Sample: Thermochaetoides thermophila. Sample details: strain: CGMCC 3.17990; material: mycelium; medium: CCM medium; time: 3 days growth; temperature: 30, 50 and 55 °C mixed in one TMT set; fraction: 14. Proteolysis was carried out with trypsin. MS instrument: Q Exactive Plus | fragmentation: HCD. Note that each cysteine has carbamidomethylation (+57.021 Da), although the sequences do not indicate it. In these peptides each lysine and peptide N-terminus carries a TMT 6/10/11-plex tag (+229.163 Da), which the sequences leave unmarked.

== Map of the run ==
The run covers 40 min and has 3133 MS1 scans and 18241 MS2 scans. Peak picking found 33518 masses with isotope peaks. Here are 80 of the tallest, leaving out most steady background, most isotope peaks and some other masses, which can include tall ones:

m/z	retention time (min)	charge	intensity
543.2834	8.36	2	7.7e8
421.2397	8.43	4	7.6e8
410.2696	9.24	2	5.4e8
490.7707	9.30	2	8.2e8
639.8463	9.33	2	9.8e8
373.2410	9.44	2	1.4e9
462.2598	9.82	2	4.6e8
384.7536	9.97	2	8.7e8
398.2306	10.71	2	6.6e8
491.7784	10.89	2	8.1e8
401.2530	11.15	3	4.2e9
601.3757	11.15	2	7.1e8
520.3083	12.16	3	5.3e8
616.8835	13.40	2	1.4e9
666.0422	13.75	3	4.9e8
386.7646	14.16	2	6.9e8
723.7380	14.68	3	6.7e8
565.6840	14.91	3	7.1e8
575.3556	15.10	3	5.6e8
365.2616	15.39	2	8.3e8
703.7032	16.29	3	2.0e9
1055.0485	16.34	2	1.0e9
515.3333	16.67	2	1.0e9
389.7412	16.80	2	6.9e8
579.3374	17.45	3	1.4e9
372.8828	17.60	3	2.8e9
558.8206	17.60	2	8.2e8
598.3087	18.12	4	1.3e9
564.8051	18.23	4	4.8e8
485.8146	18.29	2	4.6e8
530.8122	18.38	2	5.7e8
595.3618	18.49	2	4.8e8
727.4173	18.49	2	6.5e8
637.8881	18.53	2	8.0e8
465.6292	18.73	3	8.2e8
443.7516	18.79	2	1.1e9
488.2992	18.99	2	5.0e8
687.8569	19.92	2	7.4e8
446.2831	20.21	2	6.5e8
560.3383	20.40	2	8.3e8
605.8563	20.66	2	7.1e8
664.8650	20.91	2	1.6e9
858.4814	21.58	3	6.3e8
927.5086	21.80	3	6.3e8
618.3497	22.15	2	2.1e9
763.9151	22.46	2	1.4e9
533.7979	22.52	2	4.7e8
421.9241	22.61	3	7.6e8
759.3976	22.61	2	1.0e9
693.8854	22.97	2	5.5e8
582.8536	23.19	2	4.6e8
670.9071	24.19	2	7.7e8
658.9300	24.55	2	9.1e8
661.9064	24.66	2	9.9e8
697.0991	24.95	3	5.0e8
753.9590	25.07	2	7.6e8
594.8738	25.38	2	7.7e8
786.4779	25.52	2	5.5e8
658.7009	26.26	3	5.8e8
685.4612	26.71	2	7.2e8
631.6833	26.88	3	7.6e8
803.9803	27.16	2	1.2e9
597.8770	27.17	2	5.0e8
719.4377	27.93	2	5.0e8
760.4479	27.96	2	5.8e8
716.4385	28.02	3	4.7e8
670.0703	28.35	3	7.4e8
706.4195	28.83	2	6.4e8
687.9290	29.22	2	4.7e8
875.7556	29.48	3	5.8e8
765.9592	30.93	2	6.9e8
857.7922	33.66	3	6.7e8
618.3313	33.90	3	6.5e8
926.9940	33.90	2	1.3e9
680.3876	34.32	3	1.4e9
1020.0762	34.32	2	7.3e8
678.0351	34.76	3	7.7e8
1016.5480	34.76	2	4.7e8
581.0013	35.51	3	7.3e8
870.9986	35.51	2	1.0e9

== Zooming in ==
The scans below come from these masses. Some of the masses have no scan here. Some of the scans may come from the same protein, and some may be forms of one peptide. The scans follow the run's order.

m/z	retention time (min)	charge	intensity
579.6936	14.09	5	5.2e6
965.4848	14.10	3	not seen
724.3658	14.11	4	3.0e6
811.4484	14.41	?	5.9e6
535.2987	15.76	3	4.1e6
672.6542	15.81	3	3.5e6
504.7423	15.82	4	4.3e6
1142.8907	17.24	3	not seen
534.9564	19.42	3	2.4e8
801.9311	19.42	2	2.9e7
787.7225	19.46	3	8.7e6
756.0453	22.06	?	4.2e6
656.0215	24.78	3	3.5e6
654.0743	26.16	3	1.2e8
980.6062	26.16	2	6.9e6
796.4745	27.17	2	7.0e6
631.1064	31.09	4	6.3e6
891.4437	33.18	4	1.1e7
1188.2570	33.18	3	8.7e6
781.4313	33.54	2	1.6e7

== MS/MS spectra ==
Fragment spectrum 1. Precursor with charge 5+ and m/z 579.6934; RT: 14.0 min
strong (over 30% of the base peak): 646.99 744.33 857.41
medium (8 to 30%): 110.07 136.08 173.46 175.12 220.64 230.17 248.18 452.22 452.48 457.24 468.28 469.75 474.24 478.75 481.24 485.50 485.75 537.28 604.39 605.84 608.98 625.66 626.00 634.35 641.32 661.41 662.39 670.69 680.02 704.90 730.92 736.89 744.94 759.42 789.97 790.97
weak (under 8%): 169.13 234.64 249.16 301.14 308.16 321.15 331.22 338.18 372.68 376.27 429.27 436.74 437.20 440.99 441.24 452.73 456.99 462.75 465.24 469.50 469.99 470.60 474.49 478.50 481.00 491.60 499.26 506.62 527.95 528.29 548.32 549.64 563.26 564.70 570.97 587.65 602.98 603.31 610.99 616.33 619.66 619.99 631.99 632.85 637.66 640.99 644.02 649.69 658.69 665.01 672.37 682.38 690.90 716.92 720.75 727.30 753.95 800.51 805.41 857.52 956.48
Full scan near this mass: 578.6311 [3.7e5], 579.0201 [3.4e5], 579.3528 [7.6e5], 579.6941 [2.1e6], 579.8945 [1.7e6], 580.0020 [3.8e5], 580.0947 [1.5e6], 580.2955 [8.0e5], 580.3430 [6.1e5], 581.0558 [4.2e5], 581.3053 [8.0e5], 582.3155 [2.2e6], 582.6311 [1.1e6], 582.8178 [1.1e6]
Putative peptide: THM[+15.9949]EELKEHTNNVLYENYR
Match confidence: firm, 99%
Matched peaks:
Imm-H 110.07
Imm-Y 136.08
y1 175.12
cleaved tag 230.17
b2++ 234.64
b3++ 308.16
y2-NH3 321.15
b1 331.22
y2 338.18
b4++ 372.68
b5++ 437.20
y3 452.22
b2 468.28
b8+++ 491.60
b9+++ 537.28
y4-H2O 563.26
b10+++ 570.97
b11+++ 608.98
b12+++ 646.99
b7++ 672.37
b13+++ 680.02
y5-NH3 727.30
b8++ 736.89
y5 744.33
y6 857.41
y7 956.48

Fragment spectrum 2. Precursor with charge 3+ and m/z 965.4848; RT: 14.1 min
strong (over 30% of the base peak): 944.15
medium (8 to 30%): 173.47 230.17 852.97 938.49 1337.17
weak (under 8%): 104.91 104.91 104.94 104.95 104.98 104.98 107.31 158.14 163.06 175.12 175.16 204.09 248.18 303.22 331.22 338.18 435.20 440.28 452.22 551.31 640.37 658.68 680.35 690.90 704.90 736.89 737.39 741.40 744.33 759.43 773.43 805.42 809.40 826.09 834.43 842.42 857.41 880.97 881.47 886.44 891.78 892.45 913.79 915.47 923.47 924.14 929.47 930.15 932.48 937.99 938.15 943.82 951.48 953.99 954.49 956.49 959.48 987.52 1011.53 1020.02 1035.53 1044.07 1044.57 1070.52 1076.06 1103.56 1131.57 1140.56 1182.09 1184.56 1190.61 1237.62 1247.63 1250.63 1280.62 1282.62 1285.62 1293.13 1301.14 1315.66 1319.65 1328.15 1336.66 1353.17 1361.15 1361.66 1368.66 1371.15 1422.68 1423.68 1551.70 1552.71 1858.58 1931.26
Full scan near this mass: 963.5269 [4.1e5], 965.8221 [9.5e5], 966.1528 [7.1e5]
The same neutral mass as scan 1, in a different charge state and at about the same time. Recurring here: that scan's b1, b8++, y1, y2, y3, y5, y6 and y7.
Putative peptide: THM[+15.9949]EELKEHTNNVLYENYR
Match confidence: firm, 99%
Matched peaks:
y1 175.12
cleaved tag 230.17
a1 303.22
b1 331.22
y2 338.18
y3-NH3 435.20
a2 440.28
y3 452.22
b3-CH4SO 551.31
b4-CH4SO 680.35
b8++ 736.89
b8++ 13C 737.39
y5 744.33
b9++ 805.42
b5-CH4SO 809.40
y6 857.41
y7-H2O 938.49
prec-CH4SO+++ 944.15
y7 956.49
prec-H2O+++ 959.48
y14++ 1011.53
y8 1070.52
b14++ 1076.06
y16-H2O++ 1131.57
y16++ 1140.56
y9 1184.56
y18++ 1282.62
y10 1285.62
y11 1422.68
y11 13C 1423.68
y12 1551.70
y12 13C 1552.71

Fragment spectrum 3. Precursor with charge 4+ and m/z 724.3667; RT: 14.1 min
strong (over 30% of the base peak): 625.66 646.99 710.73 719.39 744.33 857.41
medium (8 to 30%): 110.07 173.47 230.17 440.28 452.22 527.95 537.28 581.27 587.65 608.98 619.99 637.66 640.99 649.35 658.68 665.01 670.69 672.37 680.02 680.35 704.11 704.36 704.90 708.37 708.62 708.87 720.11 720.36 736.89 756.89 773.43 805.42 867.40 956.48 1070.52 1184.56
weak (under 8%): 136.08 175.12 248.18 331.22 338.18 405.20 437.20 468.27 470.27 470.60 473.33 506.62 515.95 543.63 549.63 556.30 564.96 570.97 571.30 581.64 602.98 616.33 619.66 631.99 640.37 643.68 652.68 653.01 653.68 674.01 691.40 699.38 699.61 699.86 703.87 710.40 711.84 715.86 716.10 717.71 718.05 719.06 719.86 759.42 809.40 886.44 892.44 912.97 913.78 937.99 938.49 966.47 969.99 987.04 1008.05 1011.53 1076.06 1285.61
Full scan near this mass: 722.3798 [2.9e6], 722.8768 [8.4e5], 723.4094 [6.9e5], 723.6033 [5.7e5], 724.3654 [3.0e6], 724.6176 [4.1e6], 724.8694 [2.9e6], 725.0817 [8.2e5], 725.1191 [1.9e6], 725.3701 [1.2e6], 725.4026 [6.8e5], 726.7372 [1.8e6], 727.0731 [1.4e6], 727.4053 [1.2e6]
Same neutral mass as scan 2, at another charge and at about the same time. The peaks in common include scan 2's y3, y5, y6, y7, y8, y9, y10 and y14++.
Putative peptide: THM[+15.9949]EELKEHTNNVLYENYR
Match confidence: firm, 99%
Matched peaks:
Imm-H 110.07
Imm-Y 136.08
y1 175.12
cleaved tag 230.17
b1 331.22
y2 338.18
b5++ 437.20
a2 440.28
y3 452.22
b2 468.27
b9+++ 537.28
b10+++ 570.97
b10+++ 13C 571.30
y4 581.27
b11+++ 608.98
b12+++ 646.99
b7++ 672.37
b13+++ 680.02
b4-CH4SO 680.35
prec-CH4SO++++ 708.37
prec-CH4SO++++ 13C 708.62
prec-CH4SO++++ 13C2 708.87
y11++ 711.84
b14+++ 717.71
prec-H2O++++ 719.86
prec-NH3++++ 720.11
prec-NH3++++ 13C 720.36
b8++ 736.89
y5 744.33
b9++ 805.42
b5-CH4SO 809.40
y6 857.41
b11++ 912.97
y7 956.48
b12++ 969.99
y14++ 1011.53
y8 1070.52
b14++ 1076.06
y9 1184.56
y10 1285.61

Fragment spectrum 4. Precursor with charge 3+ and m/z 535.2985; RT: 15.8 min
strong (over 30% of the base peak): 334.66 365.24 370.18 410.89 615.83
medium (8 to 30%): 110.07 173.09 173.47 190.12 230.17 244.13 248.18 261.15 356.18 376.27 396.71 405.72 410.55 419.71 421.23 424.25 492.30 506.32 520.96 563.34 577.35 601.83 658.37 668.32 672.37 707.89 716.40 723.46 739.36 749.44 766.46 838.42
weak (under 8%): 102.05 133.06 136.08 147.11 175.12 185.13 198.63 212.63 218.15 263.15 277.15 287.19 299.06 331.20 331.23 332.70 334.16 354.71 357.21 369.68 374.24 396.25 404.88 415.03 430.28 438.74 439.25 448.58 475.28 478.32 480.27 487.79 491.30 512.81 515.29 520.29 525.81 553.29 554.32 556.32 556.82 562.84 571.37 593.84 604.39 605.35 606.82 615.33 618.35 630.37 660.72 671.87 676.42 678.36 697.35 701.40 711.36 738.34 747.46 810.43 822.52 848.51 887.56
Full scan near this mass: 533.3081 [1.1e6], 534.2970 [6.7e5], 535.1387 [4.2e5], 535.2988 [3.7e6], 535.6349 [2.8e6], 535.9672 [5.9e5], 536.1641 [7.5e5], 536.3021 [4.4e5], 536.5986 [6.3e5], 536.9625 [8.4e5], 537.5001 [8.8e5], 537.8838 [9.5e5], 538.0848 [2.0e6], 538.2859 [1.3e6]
Putative peptide: no peptide assigned

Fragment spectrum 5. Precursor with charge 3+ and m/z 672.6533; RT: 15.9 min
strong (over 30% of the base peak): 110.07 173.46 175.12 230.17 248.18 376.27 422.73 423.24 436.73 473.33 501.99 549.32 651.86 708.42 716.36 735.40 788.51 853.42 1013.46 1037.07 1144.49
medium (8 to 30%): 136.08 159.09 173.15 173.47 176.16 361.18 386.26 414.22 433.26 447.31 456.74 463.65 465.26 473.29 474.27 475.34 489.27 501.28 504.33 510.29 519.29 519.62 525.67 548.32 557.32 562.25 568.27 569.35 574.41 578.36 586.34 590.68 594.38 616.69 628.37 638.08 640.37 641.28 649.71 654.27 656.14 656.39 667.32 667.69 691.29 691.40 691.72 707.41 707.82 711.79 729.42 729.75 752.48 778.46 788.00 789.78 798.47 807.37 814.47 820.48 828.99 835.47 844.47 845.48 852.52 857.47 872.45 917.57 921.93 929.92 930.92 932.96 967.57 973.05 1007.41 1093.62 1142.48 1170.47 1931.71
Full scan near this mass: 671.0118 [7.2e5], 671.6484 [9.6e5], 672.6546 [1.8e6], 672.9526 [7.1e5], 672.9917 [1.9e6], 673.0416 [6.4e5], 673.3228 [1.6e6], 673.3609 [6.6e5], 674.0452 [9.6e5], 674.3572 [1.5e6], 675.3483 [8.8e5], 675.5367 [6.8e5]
Putative peptide: GVYWHMCHNQALDR
Match confidence: firm, 99%
Matched peaks:
Imm-H 110.07
Imm-Y 136.08
Imm-W 159.09
y1 175.12
cleaved tag 230.17
b2 386.26
b5++ 436.73
y4 474.27
b3 549.32
y10++ 641.28
a4 707.41
b9++ 707.82
y6 716.36
b4 735.40
b11++ 807.37
y7 853.42
b5 872.45
y8 1013.46
y9 1144.49

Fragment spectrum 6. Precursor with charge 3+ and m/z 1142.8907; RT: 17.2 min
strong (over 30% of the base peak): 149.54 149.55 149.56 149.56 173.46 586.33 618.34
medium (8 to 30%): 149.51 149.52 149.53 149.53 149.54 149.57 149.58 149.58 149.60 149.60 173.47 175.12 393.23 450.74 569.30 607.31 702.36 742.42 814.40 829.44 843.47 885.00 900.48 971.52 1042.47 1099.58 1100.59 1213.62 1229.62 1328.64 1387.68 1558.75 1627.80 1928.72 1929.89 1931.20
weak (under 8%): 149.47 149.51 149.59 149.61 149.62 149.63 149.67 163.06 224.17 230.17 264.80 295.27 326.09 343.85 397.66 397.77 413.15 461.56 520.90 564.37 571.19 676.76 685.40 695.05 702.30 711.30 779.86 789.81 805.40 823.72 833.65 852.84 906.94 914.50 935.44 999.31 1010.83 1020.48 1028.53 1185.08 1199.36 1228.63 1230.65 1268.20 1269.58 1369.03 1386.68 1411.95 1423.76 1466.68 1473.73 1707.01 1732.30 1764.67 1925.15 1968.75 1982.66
Putative peptide: YPQPNAGANADASAGPSPGSGTEQGATGVPSNLR selected as M+1
Match confidence: firm, 99%
Matched peaks:
y1 175.12
cleaved tag 230.17
b1 393.23
y5-NH3 569.30
y5 586.33
b3 618.34
y6 685.40
y7 742.42
y17-H2O++ 805.40
y17++ 814.40
b5 829.44
y8 843.47
b6 900.48
y9 914.50
y10 971.52
b8 1028.53
y11 1099.58
y11 13C 1100.59
b10 1213.62
y12 1228.63
y12 13C 1229.62
b11 1328.64
y14 1386.68
y14 13C 1387.68
y15 1473.73
y17 1627.80

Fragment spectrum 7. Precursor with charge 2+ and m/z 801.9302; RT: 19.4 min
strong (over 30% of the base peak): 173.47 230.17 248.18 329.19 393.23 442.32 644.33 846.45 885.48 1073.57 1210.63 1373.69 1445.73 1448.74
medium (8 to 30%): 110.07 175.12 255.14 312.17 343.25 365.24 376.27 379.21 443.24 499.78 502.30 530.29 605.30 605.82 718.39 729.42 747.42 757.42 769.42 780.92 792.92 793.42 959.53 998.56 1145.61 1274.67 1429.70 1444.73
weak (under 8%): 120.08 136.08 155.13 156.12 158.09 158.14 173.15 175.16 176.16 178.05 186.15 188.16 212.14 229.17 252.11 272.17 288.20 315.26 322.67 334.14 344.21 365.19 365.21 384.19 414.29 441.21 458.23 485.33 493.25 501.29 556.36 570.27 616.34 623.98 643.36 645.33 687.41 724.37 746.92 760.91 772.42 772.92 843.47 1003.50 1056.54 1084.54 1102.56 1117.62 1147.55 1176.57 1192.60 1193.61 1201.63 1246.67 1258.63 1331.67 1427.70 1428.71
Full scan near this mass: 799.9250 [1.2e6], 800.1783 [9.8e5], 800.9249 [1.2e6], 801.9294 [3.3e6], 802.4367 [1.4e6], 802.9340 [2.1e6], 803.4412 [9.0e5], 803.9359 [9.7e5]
Putative peptide: YHNIQIFEGPR
Match confidence: firm, 99%
Matched peaks:
Imm-H 110.07
Imm-F 120.08
Imm-Y 136.08
y1-NH3 158.09
y1 175.12
cleaved tag 230.17
int. HN 252.11
y2-NH3 255.14
y2 272.17
y3-NH3 312.17
y3 329.19
int. FEG 334.14
int. HNI 365.19
a1 365.24
b1 393.23
y4-NH3 441.21
b5++ 443.24
y4 458.23
int. HNIQ 493.25
b6++ 499.78
a2 502.30
b2 530.29
y5 605.30
y10++ 605.82
a3 616.34
b3 644.33
y6 718.39
a4 729.42
b4 757.42
prec-H2O++ 792.92
prec-NH3++ 793.42
y7 846.45
b5 885.48
y8 959.53
b6 998.56
y9-NH3 1056.54
y9 1073.57
y10-NH3 1193.61
y10 1210.63
a8 1246.67
b8 1274.67

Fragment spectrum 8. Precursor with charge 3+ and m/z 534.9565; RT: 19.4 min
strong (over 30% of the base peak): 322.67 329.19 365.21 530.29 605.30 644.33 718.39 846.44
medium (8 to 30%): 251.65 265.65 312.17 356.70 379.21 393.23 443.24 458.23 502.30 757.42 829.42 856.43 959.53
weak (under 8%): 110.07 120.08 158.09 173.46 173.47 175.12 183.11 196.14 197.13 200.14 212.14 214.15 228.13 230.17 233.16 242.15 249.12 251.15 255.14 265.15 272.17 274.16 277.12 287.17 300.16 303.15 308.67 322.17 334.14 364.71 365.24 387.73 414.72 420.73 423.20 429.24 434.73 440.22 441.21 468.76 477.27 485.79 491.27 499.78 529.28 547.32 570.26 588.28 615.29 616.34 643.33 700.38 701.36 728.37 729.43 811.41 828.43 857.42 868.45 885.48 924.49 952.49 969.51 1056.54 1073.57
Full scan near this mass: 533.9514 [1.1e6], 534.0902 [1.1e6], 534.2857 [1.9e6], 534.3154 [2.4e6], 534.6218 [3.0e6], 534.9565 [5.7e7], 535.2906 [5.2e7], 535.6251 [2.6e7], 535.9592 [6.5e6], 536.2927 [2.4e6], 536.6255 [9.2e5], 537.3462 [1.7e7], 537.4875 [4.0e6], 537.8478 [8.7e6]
Same neutral mass as scan 7, in a different charge state and at about the same time. Recurring here: scan 7's y2, y3, y4, y5, y6, y7, y8 and y9.
Putative peptide: YHNIQIFEGPR
Match confidence: firm, 99%
Matched peaks:
Imm-H 110.07
Imm-F 120.08
y1-NH3 158.09
y1 175.12
int. NI-CO 200.14
int. IQ-CO 214.15
int. NI 228.13
cleaved tag 230.17
int. IQ 242.15
int. FE-CO 249.12
y2-NH3 255.14
b2++ 265.65
y2 272.17
int. FE 277.12
y5++ 303.15
y3-NH3 312.17
b3++ 322.67
y3 329.19
int. FEG 334.14
a1 365.24
b4++ 379.21
b1 393.23
y7-H2O++ 414.72
b5-NH3++ 434.73
y4-H2O 440.22
y4-NH3 441.21
b5++ 443.24
y4 458.23
b6-NH3++ 491.27
b6++ 499.78
a2 502.30
prec-NH3+++ 529.28
b2 530.29
y5-NH3 588.28
y5 605.30
a3 616.34
b3 644.33
y6-H2O 700.38
y6-NH3 701.36
y6 718.39
b4 757.42
y7-H2O 828.43
y7-NH3 829.42
y7 846.44
b5-NH3 868.45
b5 885.48
y8 959.53
y9-NH3 1056.54
y9 1073.57

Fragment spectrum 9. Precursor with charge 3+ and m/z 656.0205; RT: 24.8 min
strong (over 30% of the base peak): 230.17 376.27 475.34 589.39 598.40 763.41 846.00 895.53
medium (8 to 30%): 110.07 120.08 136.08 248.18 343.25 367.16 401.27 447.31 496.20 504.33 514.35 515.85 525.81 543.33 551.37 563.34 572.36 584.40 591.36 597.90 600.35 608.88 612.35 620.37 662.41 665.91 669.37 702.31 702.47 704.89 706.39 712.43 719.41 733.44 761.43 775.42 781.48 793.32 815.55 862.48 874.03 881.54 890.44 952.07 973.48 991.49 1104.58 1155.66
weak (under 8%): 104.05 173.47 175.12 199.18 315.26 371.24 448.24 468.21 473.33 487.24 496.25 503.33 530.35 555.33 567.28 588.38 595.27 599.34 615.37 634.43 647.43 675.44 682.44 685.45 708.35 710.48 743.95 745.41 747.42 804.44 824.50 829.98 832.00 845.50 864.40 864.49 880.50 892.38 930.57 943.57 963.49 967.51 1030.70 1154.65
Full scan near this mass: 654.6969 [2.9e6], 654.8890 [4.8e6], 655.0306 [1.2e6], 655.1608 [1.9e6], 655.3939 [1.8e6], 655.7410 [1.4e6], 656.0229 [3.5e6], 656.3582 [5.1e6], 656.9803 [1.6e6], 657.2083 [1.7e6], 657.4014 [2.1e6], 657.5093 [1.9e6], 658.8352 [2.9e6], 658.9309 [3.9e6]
Putative peptide: LPDGYDTIVGDSGAK
Match confidence: firm, 99%
Matched peaks:
Imm-Y 136.08
cleaved tag 230.17
a1 315.26
b1 343.25
y1 376.27
y2 447.31
y3 504.33
b3 555.33
y4 591.36
b4 612.35
y5 706.39
y6-H2O 745.41
a5 747.42
y6 763.41
b5 775.42
y7 862.48
b6 890.44
a7 963.49
b7-H2O 973.48
b7 991.49
b8 1104.58

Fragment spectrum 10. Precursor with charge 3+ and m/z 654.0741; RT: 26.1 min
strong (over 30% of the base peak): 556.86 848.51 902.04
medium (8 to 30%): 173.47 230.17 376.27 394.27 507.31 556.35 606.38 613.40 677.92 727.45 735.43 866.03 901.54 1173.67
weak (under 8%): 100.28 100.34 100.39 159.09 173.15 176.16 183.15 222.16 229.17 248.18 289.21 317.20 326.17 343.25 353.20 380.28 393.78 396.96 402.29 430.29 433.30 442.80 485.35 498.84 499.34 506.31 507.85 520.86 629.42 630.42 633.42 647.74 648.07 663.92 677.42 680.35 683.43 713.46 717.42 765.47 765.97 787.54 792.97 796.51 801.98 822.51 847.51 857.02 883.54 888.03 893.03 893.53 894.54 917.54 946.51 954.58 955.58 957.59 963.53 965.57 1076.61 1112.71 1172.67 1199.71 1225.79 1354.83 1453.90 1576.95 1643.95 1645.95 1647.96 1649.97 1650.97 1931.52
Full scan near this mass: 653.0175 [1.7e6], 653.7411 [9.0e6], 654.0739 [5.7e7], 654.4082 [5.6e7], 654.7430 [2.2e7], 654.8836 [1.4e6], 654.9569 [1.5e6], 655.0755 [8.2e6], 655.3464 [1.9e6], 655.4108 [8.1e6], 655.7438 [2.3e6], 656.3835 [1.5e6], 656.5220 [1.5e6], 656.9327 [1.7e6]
Putative peptide: SLKPLDIEVMK
Match confidence: firm, 99%
Matched peaks:
cleaved tag 230.17
a1 289.21
b1 317.20
int. PLD 326.17
y1 376.27
b3++ 394.27
a2 402.29
b2 430.29
b4++ 442.80
b5++ 499.34
y2 507.31
b6++ 556.86
y3 606.38
b7++ 613.40
prec-H2O+++ 648.07
b8++ 677.92
int. KPLD 683.43
y4-H2O 717.42
b9++ 727.45
y4 735.43
y9++ 765.97
b3 787.54
b10++ 792.97
y10++ 822.51
y5 848.51
y6-NH3 946.51
y6 963.53
y7 1076.61
b6 1112.71
y8 1173.67
b7 1225.79
b8 1354.83
b9 1453.90

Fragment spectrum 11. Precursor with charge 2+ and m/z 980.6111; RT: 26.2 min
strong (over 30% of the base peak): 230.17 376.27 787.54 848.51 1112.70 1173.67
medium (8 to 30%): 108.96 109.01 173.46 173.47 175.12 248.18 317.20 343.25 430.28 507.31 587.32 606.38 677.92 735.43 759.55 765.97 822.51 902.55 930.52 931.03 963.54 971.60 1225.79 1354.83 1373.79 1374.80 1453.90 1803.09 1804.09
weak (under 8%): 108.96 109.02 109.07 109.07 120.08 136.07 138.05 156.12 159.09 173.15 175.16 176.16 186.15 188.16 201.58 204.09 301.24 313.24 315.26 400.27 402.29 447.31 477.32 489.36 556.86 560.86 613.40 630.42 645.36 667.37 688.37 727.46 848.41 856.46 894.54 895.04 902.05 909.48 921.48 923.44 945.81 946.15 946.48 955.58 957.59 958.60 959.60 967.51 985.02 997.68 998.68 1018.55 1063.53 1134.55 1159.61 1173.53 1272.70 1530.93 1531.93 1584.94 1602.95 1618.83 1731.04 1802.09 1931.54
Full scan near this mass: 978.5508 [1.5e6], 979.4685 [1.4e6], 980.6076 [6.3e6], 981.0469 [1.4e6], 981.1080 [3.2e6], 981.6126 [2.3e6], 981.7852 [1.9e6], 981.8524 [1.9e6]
The same neutral mass as scan 10, in a different charge state and at about the same time. Recurring here: scan 10's y2, y3, y4, y5, y6, y8, y9++ and y10++.
Putative peptide: SLKPLDIEVMK
Match confidence: firm, 99%
Matched peaks:
cleaved tag 230.17
b1 317.20
y1 376.27
a2 402.29
b2 430.28
y2 507.31
b6++ 556.86
y3 606.38
b7++ 613.40
int. PLDIEV 667.37
b8++ 677.92
b9++ 727.46
y4 735.43
a3 759.55
y9++ 765.97
b3 787.54
y10++ 822.51
y5 848.51
y6 963.54
prec-H2O++ 971.60
b5 997.68
b5 13C 998.68
b6 1112.70
y8 1173.67
b7 1225.79
b8 1354.83
b9 1453.90
y9 1530.93
y9 13C 1531.93
b10 1584.94

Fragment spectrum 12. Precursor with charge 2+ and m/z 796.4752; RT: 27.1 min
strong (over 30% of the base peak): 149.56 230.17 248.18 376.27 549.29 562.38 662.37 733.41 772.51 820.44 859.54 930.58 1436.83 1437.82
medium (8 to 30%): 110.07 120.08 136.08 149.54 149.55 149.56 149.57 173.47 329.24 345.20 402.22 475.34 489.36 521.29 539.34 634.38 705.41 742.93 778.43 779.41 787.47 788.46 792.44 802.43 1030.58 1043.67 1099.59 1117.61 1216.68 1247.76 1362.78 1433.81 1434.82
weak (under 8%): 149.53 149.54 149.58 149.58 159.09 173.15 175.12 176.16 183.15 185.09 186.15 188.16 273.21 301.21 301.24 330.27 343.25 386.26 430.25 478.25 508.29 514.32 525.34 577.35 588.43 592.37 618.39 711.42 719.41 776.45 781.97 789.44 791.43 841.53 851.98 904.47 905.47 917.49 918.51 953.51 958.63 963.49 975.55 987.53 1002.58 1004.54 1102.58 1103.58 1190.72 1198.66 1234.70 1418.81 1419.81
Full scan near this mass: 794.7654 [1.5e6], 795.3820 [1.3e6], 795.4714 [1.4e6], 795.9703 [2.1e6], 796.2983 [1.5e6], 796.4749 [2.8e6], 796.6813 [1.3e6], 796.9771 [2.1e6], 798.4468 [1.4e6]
Putative peptide: DGFLASPISVK
Match confidence: firm, 99%
Matched peaks:
Imm-F 120.08
int. SP 185.09
cleaved tag 230.17
b1 345.20
y1 376.27
b2 402.22
y2 475.34
a3 521.29
b3 549.29
y3 562.38
a4 634.38
b4 662.37
a5 705.41
b5 733.41
y5 772.51
prec-H2O++ 787.47
a6 792.44
b6-H2O 802.43
b6 820.44
y6-H2O 841.53
y6 859.54
b7 917.49
b7 13C 918.51
y7 930.58
a8 1002.58
b8 1030.58
y8 1043.67
b9-H2O 1099.59
b9 1117.61
y9 1190.72
b10-H2O 1198.66
b10 1216.68
y10 1247.76

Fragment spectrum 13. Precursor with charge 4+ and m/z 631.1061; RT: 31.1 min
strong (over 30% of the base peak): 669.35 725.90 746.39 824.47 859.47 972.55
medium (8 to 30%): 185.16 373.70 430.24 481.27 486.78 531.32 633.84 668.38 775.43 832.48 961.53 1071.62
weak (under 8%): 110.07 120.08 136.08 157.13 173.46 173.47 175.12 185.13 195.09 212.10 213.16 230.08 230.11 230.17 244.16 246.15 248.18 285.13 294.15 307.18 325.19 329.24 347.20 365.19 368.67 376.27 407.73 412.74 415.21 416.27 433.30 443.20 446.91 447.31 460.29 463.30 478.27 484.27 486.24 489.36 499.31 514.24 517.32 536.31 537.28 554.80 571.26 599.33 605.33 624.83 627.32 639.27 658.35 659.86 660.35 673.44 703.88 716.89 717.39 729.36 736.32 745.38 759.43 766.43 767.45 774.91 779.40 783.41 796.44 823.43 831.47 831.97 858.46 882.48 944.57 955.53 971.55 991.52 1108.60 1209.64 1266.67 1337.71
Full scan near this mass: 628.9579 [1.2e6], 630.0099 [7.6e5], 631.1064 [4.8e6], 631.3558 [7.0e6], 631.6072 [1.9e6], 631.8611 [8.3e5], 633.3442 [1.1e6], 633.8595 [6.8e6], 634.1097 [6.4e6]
Putative peptide: VSTNDLLVLAGTFHGVHAITAR
Match confidence: firm, 99%
Matched peaks:
Imm-H 110.07
Imm-F 120.08
int. LA-CO 157.13
y1 175.12
int. LA 185.13
int. LV-CO 185.16
int. HG 195.09
int. AGT-H2O 212.10
int. LV 213.16
int. ND 230.08
int. AGT 230.11
cleaved tag 230.17
y2 246.15
int. FH 285.13
int. HGV 294.15
b1 329.24
y3 347.20
y8++ 412.74
b2 416.27
int. GTFH 443.20
y4 460.29
y9++ 481.27
y14+++ 484.27
b3-H2O 499.31
b3 517.32
y5 531.32
y10++ 554.80
y11++ 605.33
y12-H2O++ 624.83
y12++ 633.84
y13-H2O++ 660.35
y6 668.38
y13++ 669.35
y14-H2O++ 716.89
y14-H2O++ 13C 717.39
y14++ 725.90
b5-NH3 729.36
b5 746.39
y15-H2O++ 766.43
y7 767.45
y15++ 775.43
y8 824.47
a6 831.47
y16++ 831.97
y16++ 13C 832.48
b6 859.47
b7-NH3 955.53
y9 961.53
b7 972.55
b8 1071.62
y10 1108.60
y11 1209.64
y12 1266.67
y13 1337.71

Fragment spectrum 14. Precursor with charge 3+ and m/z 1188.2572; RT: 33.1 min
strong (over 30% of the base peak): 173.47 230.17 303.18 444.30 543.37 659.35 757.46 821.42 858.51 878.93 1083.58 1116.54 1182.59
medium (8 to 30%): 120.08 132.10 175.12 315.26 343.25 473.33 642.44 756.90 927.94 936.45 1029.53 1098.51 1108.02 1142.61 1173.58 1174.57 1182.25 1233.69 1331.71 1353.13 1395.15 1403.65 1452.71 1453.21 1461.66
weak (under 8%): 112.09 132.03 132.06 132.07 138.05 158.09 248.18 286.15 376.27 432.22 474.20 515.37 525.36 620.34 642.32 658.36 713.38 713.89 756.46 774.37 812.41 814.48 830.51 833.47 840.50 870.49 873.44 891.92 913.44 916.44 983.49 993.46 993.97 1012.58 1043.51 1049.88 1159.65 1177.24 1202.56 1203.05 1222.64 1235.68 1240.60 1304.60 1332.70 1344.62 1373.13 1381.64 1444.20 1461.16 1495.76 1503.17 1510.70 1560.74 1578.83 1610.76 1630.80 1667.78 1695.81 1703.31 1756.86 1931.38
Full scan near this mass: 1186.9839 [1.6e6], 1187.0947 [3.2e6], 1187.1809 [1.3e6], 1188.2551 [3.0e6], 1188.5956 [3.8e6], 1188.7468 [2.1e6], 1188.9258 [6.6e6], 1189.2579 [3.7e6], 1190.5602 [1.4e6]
Putative peptide: LTVVDTPGFGDFVNN[+0.9840]DESWRPIVDNIEQR
Match confidence: firm, 99%
Matched peaks:
Imm-R-NH3 112.09
Imm-F 120.08
y1-NH3 158.09
y1 175.12
cleaved tag 230.17
y2-NH3 286.15
y2 303.18
a1 315.26
b1 343.25
y3 432.22
b2 444.30
int. PGFGD 474.20
a3 515.37
b3-H2O 525.36
b3 543.37
y10++ 620.34
y5-NH3 642.32
b4 642.44
y5 659.35
y11++ 713.38
y11++ 13C 713.89
y12++ 756.90
b5 757.46
y6 774.37
y13-H2O++ 812.41
y13++ 821.42
a6 830.51
b6-H2O 840.50
b6 858.51
y7 873.44
y14++ 878.93
y15-NH3++ 927.94
y15++ 936.45
y16++ 993.46
y16++ 13C 993.97
b8 1012.58
y9 1083.58
y18-NH3++ 1108.02
y18++ 1116.54
b9 1159.65
prec-H2O+++ 1182.25
prec-NH3+++ 1182.59
y20++ 1202.56
y10-NH3 1222.64
b20++ 1240.60
y22++ 1304.60
b11 1331.71
y23-NH3++ 1344.62
y23++ 1353.13
y24-NH3++ 1395.15
y24++ 1403.65
b24-NH3++ 1444.20
b24++ 1452.71
b24++ 13C 1453.21
y25++ 1461.16
y25++ 13C 1461.66
y12-NH3 1495.76
y26++ 1510.70
y28++ 1610.76
b27++ 1630.80
y14 1756.86

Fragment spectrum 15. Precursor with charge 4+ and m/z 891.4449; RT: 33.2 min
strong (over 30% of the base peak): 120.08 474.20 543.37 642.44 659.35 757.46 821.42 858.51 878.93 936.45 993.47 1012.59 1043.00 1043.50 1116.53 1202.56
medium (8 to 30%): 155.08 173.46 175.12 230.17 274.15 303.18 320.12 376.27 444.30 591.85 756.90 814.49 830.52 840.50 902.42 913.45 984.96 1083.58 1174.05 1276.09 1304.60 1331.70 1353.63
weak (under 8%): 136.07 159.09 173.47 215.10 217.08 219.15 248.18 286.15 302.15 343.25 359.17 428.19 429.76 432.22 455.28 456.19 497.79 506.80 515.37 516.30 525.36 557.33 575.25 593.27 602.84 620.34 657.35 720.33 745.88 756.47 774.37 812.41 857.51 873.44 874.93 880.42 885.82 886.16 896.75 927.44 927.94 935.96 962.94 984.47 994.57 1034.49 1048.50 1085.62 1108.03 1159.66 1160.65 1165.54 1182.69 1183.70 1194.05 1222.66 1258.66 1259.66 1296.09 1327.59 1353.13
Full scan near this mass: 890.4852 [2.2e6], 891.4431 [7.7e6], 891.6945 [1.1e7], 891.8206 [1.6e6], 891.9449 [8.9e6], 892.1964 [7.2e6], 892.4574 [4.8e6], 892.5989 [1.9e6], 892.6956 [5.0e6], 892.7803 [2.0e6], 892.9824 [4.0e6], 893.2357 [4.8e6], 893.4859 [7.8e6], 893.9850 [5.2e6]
The same neutral mass as scan 14, at another charge and at about the same time. The peaks in common include that scan's y13++, y14++, y15++, y16++, y18++, y20++, y22++ and y23++.
Putative peptide: LTVVDTPGFGDFVNN[+0.9840]DESWRPIVDNIEQR
Match confidence: good, 90%
Other candidates: LTVVDTPGFGDFVN[+0.9840]NDESWRPIVDNIEQR - speculative, 5%
The fragments leave the site open.
Matched peaks (top candidate):
Imm-F 120.08
int. PG 155.08
Imm-W 159.09
y1 175.12
int. VD 215.10
int. DT 217.08
cleaved tag 230.17
y2-NH3 286.15
int. PGF 302.15
y2 303.18
int. FGD 320.12
b1 343.25
int. PGFG 359.17
y3 432.22
b2 444.30
int. PGFGD 474.20
a3 515.37
b3-H2O 525.36
b3 543.37
y10++ 620.34
b4 642.44
y5 659.35
y12++ 756.90
b5 757.46
y6 774.37
y13-H2O++ 812.41
y13++ 821.42
a6 830.52
b6-H2O 840.50
b6 858.51
y7 873.44
y14++ 878.93
y23+++ 902.42
y15-H2O++ 927.44
y15-NH3++ 927.94
y15++ 936.45
y16-H2O++ 984.47
y16-NH3++ 984.96
y16++ 993.47
b8-H2O 994.57
b8 1012.59
y17-NH3++ 1034.49
y17++ 1043.00
y17++ 13C 1043.50
y9 1083.58
y18-NH3++ 1108.03
y18++ 1116.53
b9 1159.66
y19-NH3++ 1165.54
y19++ 1174.05
y20-NH3++ 1194.05
y20++ 1202.56
y10-NH3 1222.66
y21++ 1276.09
y22-NH3++ 1296.09
y22++ 1304.60
b11 1331.70
y23++ 1353.13
y23++ 13C 1353.63

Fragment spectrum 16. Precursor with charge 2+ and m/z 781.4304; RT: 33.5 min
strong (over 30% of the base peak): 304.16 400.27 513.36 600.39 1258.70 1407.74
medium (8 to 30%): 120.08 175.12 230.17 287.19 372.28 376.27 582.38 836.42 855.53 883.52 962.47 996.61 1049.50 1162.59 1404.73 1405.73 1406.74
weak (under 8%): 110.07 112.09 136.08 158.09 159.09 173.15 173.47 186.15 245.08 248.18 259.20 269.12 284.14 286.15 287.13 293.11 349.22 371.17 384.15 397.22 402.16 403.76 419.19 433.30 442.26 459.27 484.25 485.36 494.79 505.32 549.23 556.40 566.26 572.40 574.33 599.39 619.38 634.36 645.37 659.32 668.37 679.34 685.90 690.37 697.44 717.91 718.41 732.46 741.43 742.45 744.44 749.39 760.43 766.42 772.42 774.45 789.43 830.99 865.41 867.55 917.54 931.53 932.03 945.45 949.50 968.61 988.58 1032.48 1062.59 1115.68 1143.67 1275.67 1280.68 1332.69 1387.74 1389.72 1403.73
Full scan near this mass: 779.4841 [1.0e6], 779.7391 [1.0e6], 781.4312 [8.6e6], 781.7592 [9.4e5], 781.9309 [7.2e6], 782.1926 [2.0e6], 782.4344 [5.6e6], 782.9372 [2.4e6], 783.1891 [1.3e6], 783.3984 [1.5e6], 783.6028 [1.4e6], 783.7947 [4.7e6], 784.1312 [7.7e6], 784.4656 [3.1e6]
Putative peptide: GLISPWLFDER
Match confidence: firm, 99%
Matched peaks:
Imm-R-NH3 112.09
Imm-F 120.08
y1-NH3 158.09
Imm-W 159.09
y1 175.12
cleaved tag 230.17
int. DE 245.08
a1 259.20
int. PW 284.14
y2-H2O 286.15
y2-NH3 287.13
b1 287.19
y2 304.16
int. SPW 371.17
a2 372.28
int. PWL 397.22
b2 400.27
y3-NH3 402.16
y3 419.19
int. ISPW 484.25
a3 485.36
b3 513.36
y4-NH3 549.23
y4 566.26
a4 572.40
b4-H2O 582.38
b4 600.39
int. PWLFD 659.32
y5 679.34
b5 697.44
prec-H2O++ 772.42
a6 855.53
y6 865.41
b6 883.52
y7-NH3 945.45
y7 962.47
a7 968.61
b7 996.61
y8-NH3 1032.48
y8 1049.50
a8 1115.68
b8 1143.67
y9 1162.59
b9 1258.70
y10 1275.67
b10 1387.74

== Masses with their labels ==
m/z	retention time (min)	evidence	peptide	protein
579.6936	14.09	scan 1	THM[+15.9949]EELKEHTNNVLYENYR	Septin-like protein (G0S572)
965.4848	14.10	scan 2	THM[+15.9949]EELKEHTNNVLYENYR	Septin-like protein (G0S572)
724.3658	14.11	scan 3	THM[+15.9949]EELKEHTNNVLYENYR	Septin-like protein (G0S572)
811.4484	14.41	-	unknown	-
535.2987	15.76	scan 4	unknown	-
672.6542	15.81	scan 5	GVYWHMCHNQALDR	Uncharacterized protein (G0SCM9)
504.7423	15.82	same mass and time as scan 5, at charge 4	GVYWHMCHNQALDR	Uncharacterized protein (G0SCM9)
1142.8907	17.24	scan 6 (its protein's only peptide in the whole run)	YPQPNAGANADASAGPSPGSGTEQGATGVPSNLR selected as M+1	Zn(2)-C6 fungal-type domain-containing protein (G0S4M6) (rests on one peptide)
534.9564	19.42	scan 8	YHNIQIFEGPR	Septin-like protein (G0S572)
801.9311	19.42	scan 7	YHNIQIFEGPR	Septin-like protein (G0S572)
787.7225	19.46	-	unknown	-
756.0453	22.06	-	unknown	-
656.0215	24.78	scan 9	LPDGYDTIVGDSGAK	Uncharacterized protein (G0SCM9)
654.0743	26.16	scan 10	SLKPLDIEVMK	Septin-like protein (G0S572)
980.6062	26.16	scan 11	SLKPLDIEVMK	Septin-like protein (G0S572)
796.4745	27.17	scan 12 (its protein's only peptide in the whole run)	DGFLASPISVK	Maintenance of ploidy protein mob2 (G0SDS1) (rests on one peptide)
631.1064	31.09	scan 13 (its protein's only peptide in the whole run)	VSTNDLLVLAGTFHGVHAITAR	Trafficking protein particle complex subunit (G0RZJ9) (rests on one peptide)
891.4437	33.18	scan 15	LTVVDTPGFGDFVNN[+0.9840]DESWRPIVDNIEQR (site uncertain)	Septin-like protein (G0S572)
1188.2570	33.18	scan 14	LTVVDTPGFGDFVNN[+0.9840]DESWRPIVDNIEQR	Septin-like protein (G0S572)
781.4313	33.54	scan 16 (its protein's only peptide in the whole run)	GLISPWLFDER	Sec39 domain-containing protein (G0SG47) (rests on one peptide)

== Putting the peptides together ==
- Scans 1, 2, 3, 7, 8, 10, 11, 14 and 15: 4 peptides of Septin-like protein (CTHT_0032480, G0S572, Chaetomium thermophilum). These scans cover residues 268-296, 330-340, 376-386 and 454-472 of its 580 residues.
- Scans 5 and 9: 2 peptides of Uncharacterized protein (CTHT_0057800, G0SCM9, Chaetomium thermophilum). These scans cover residues 578-592 and 1310-1323 of its 1323 residues.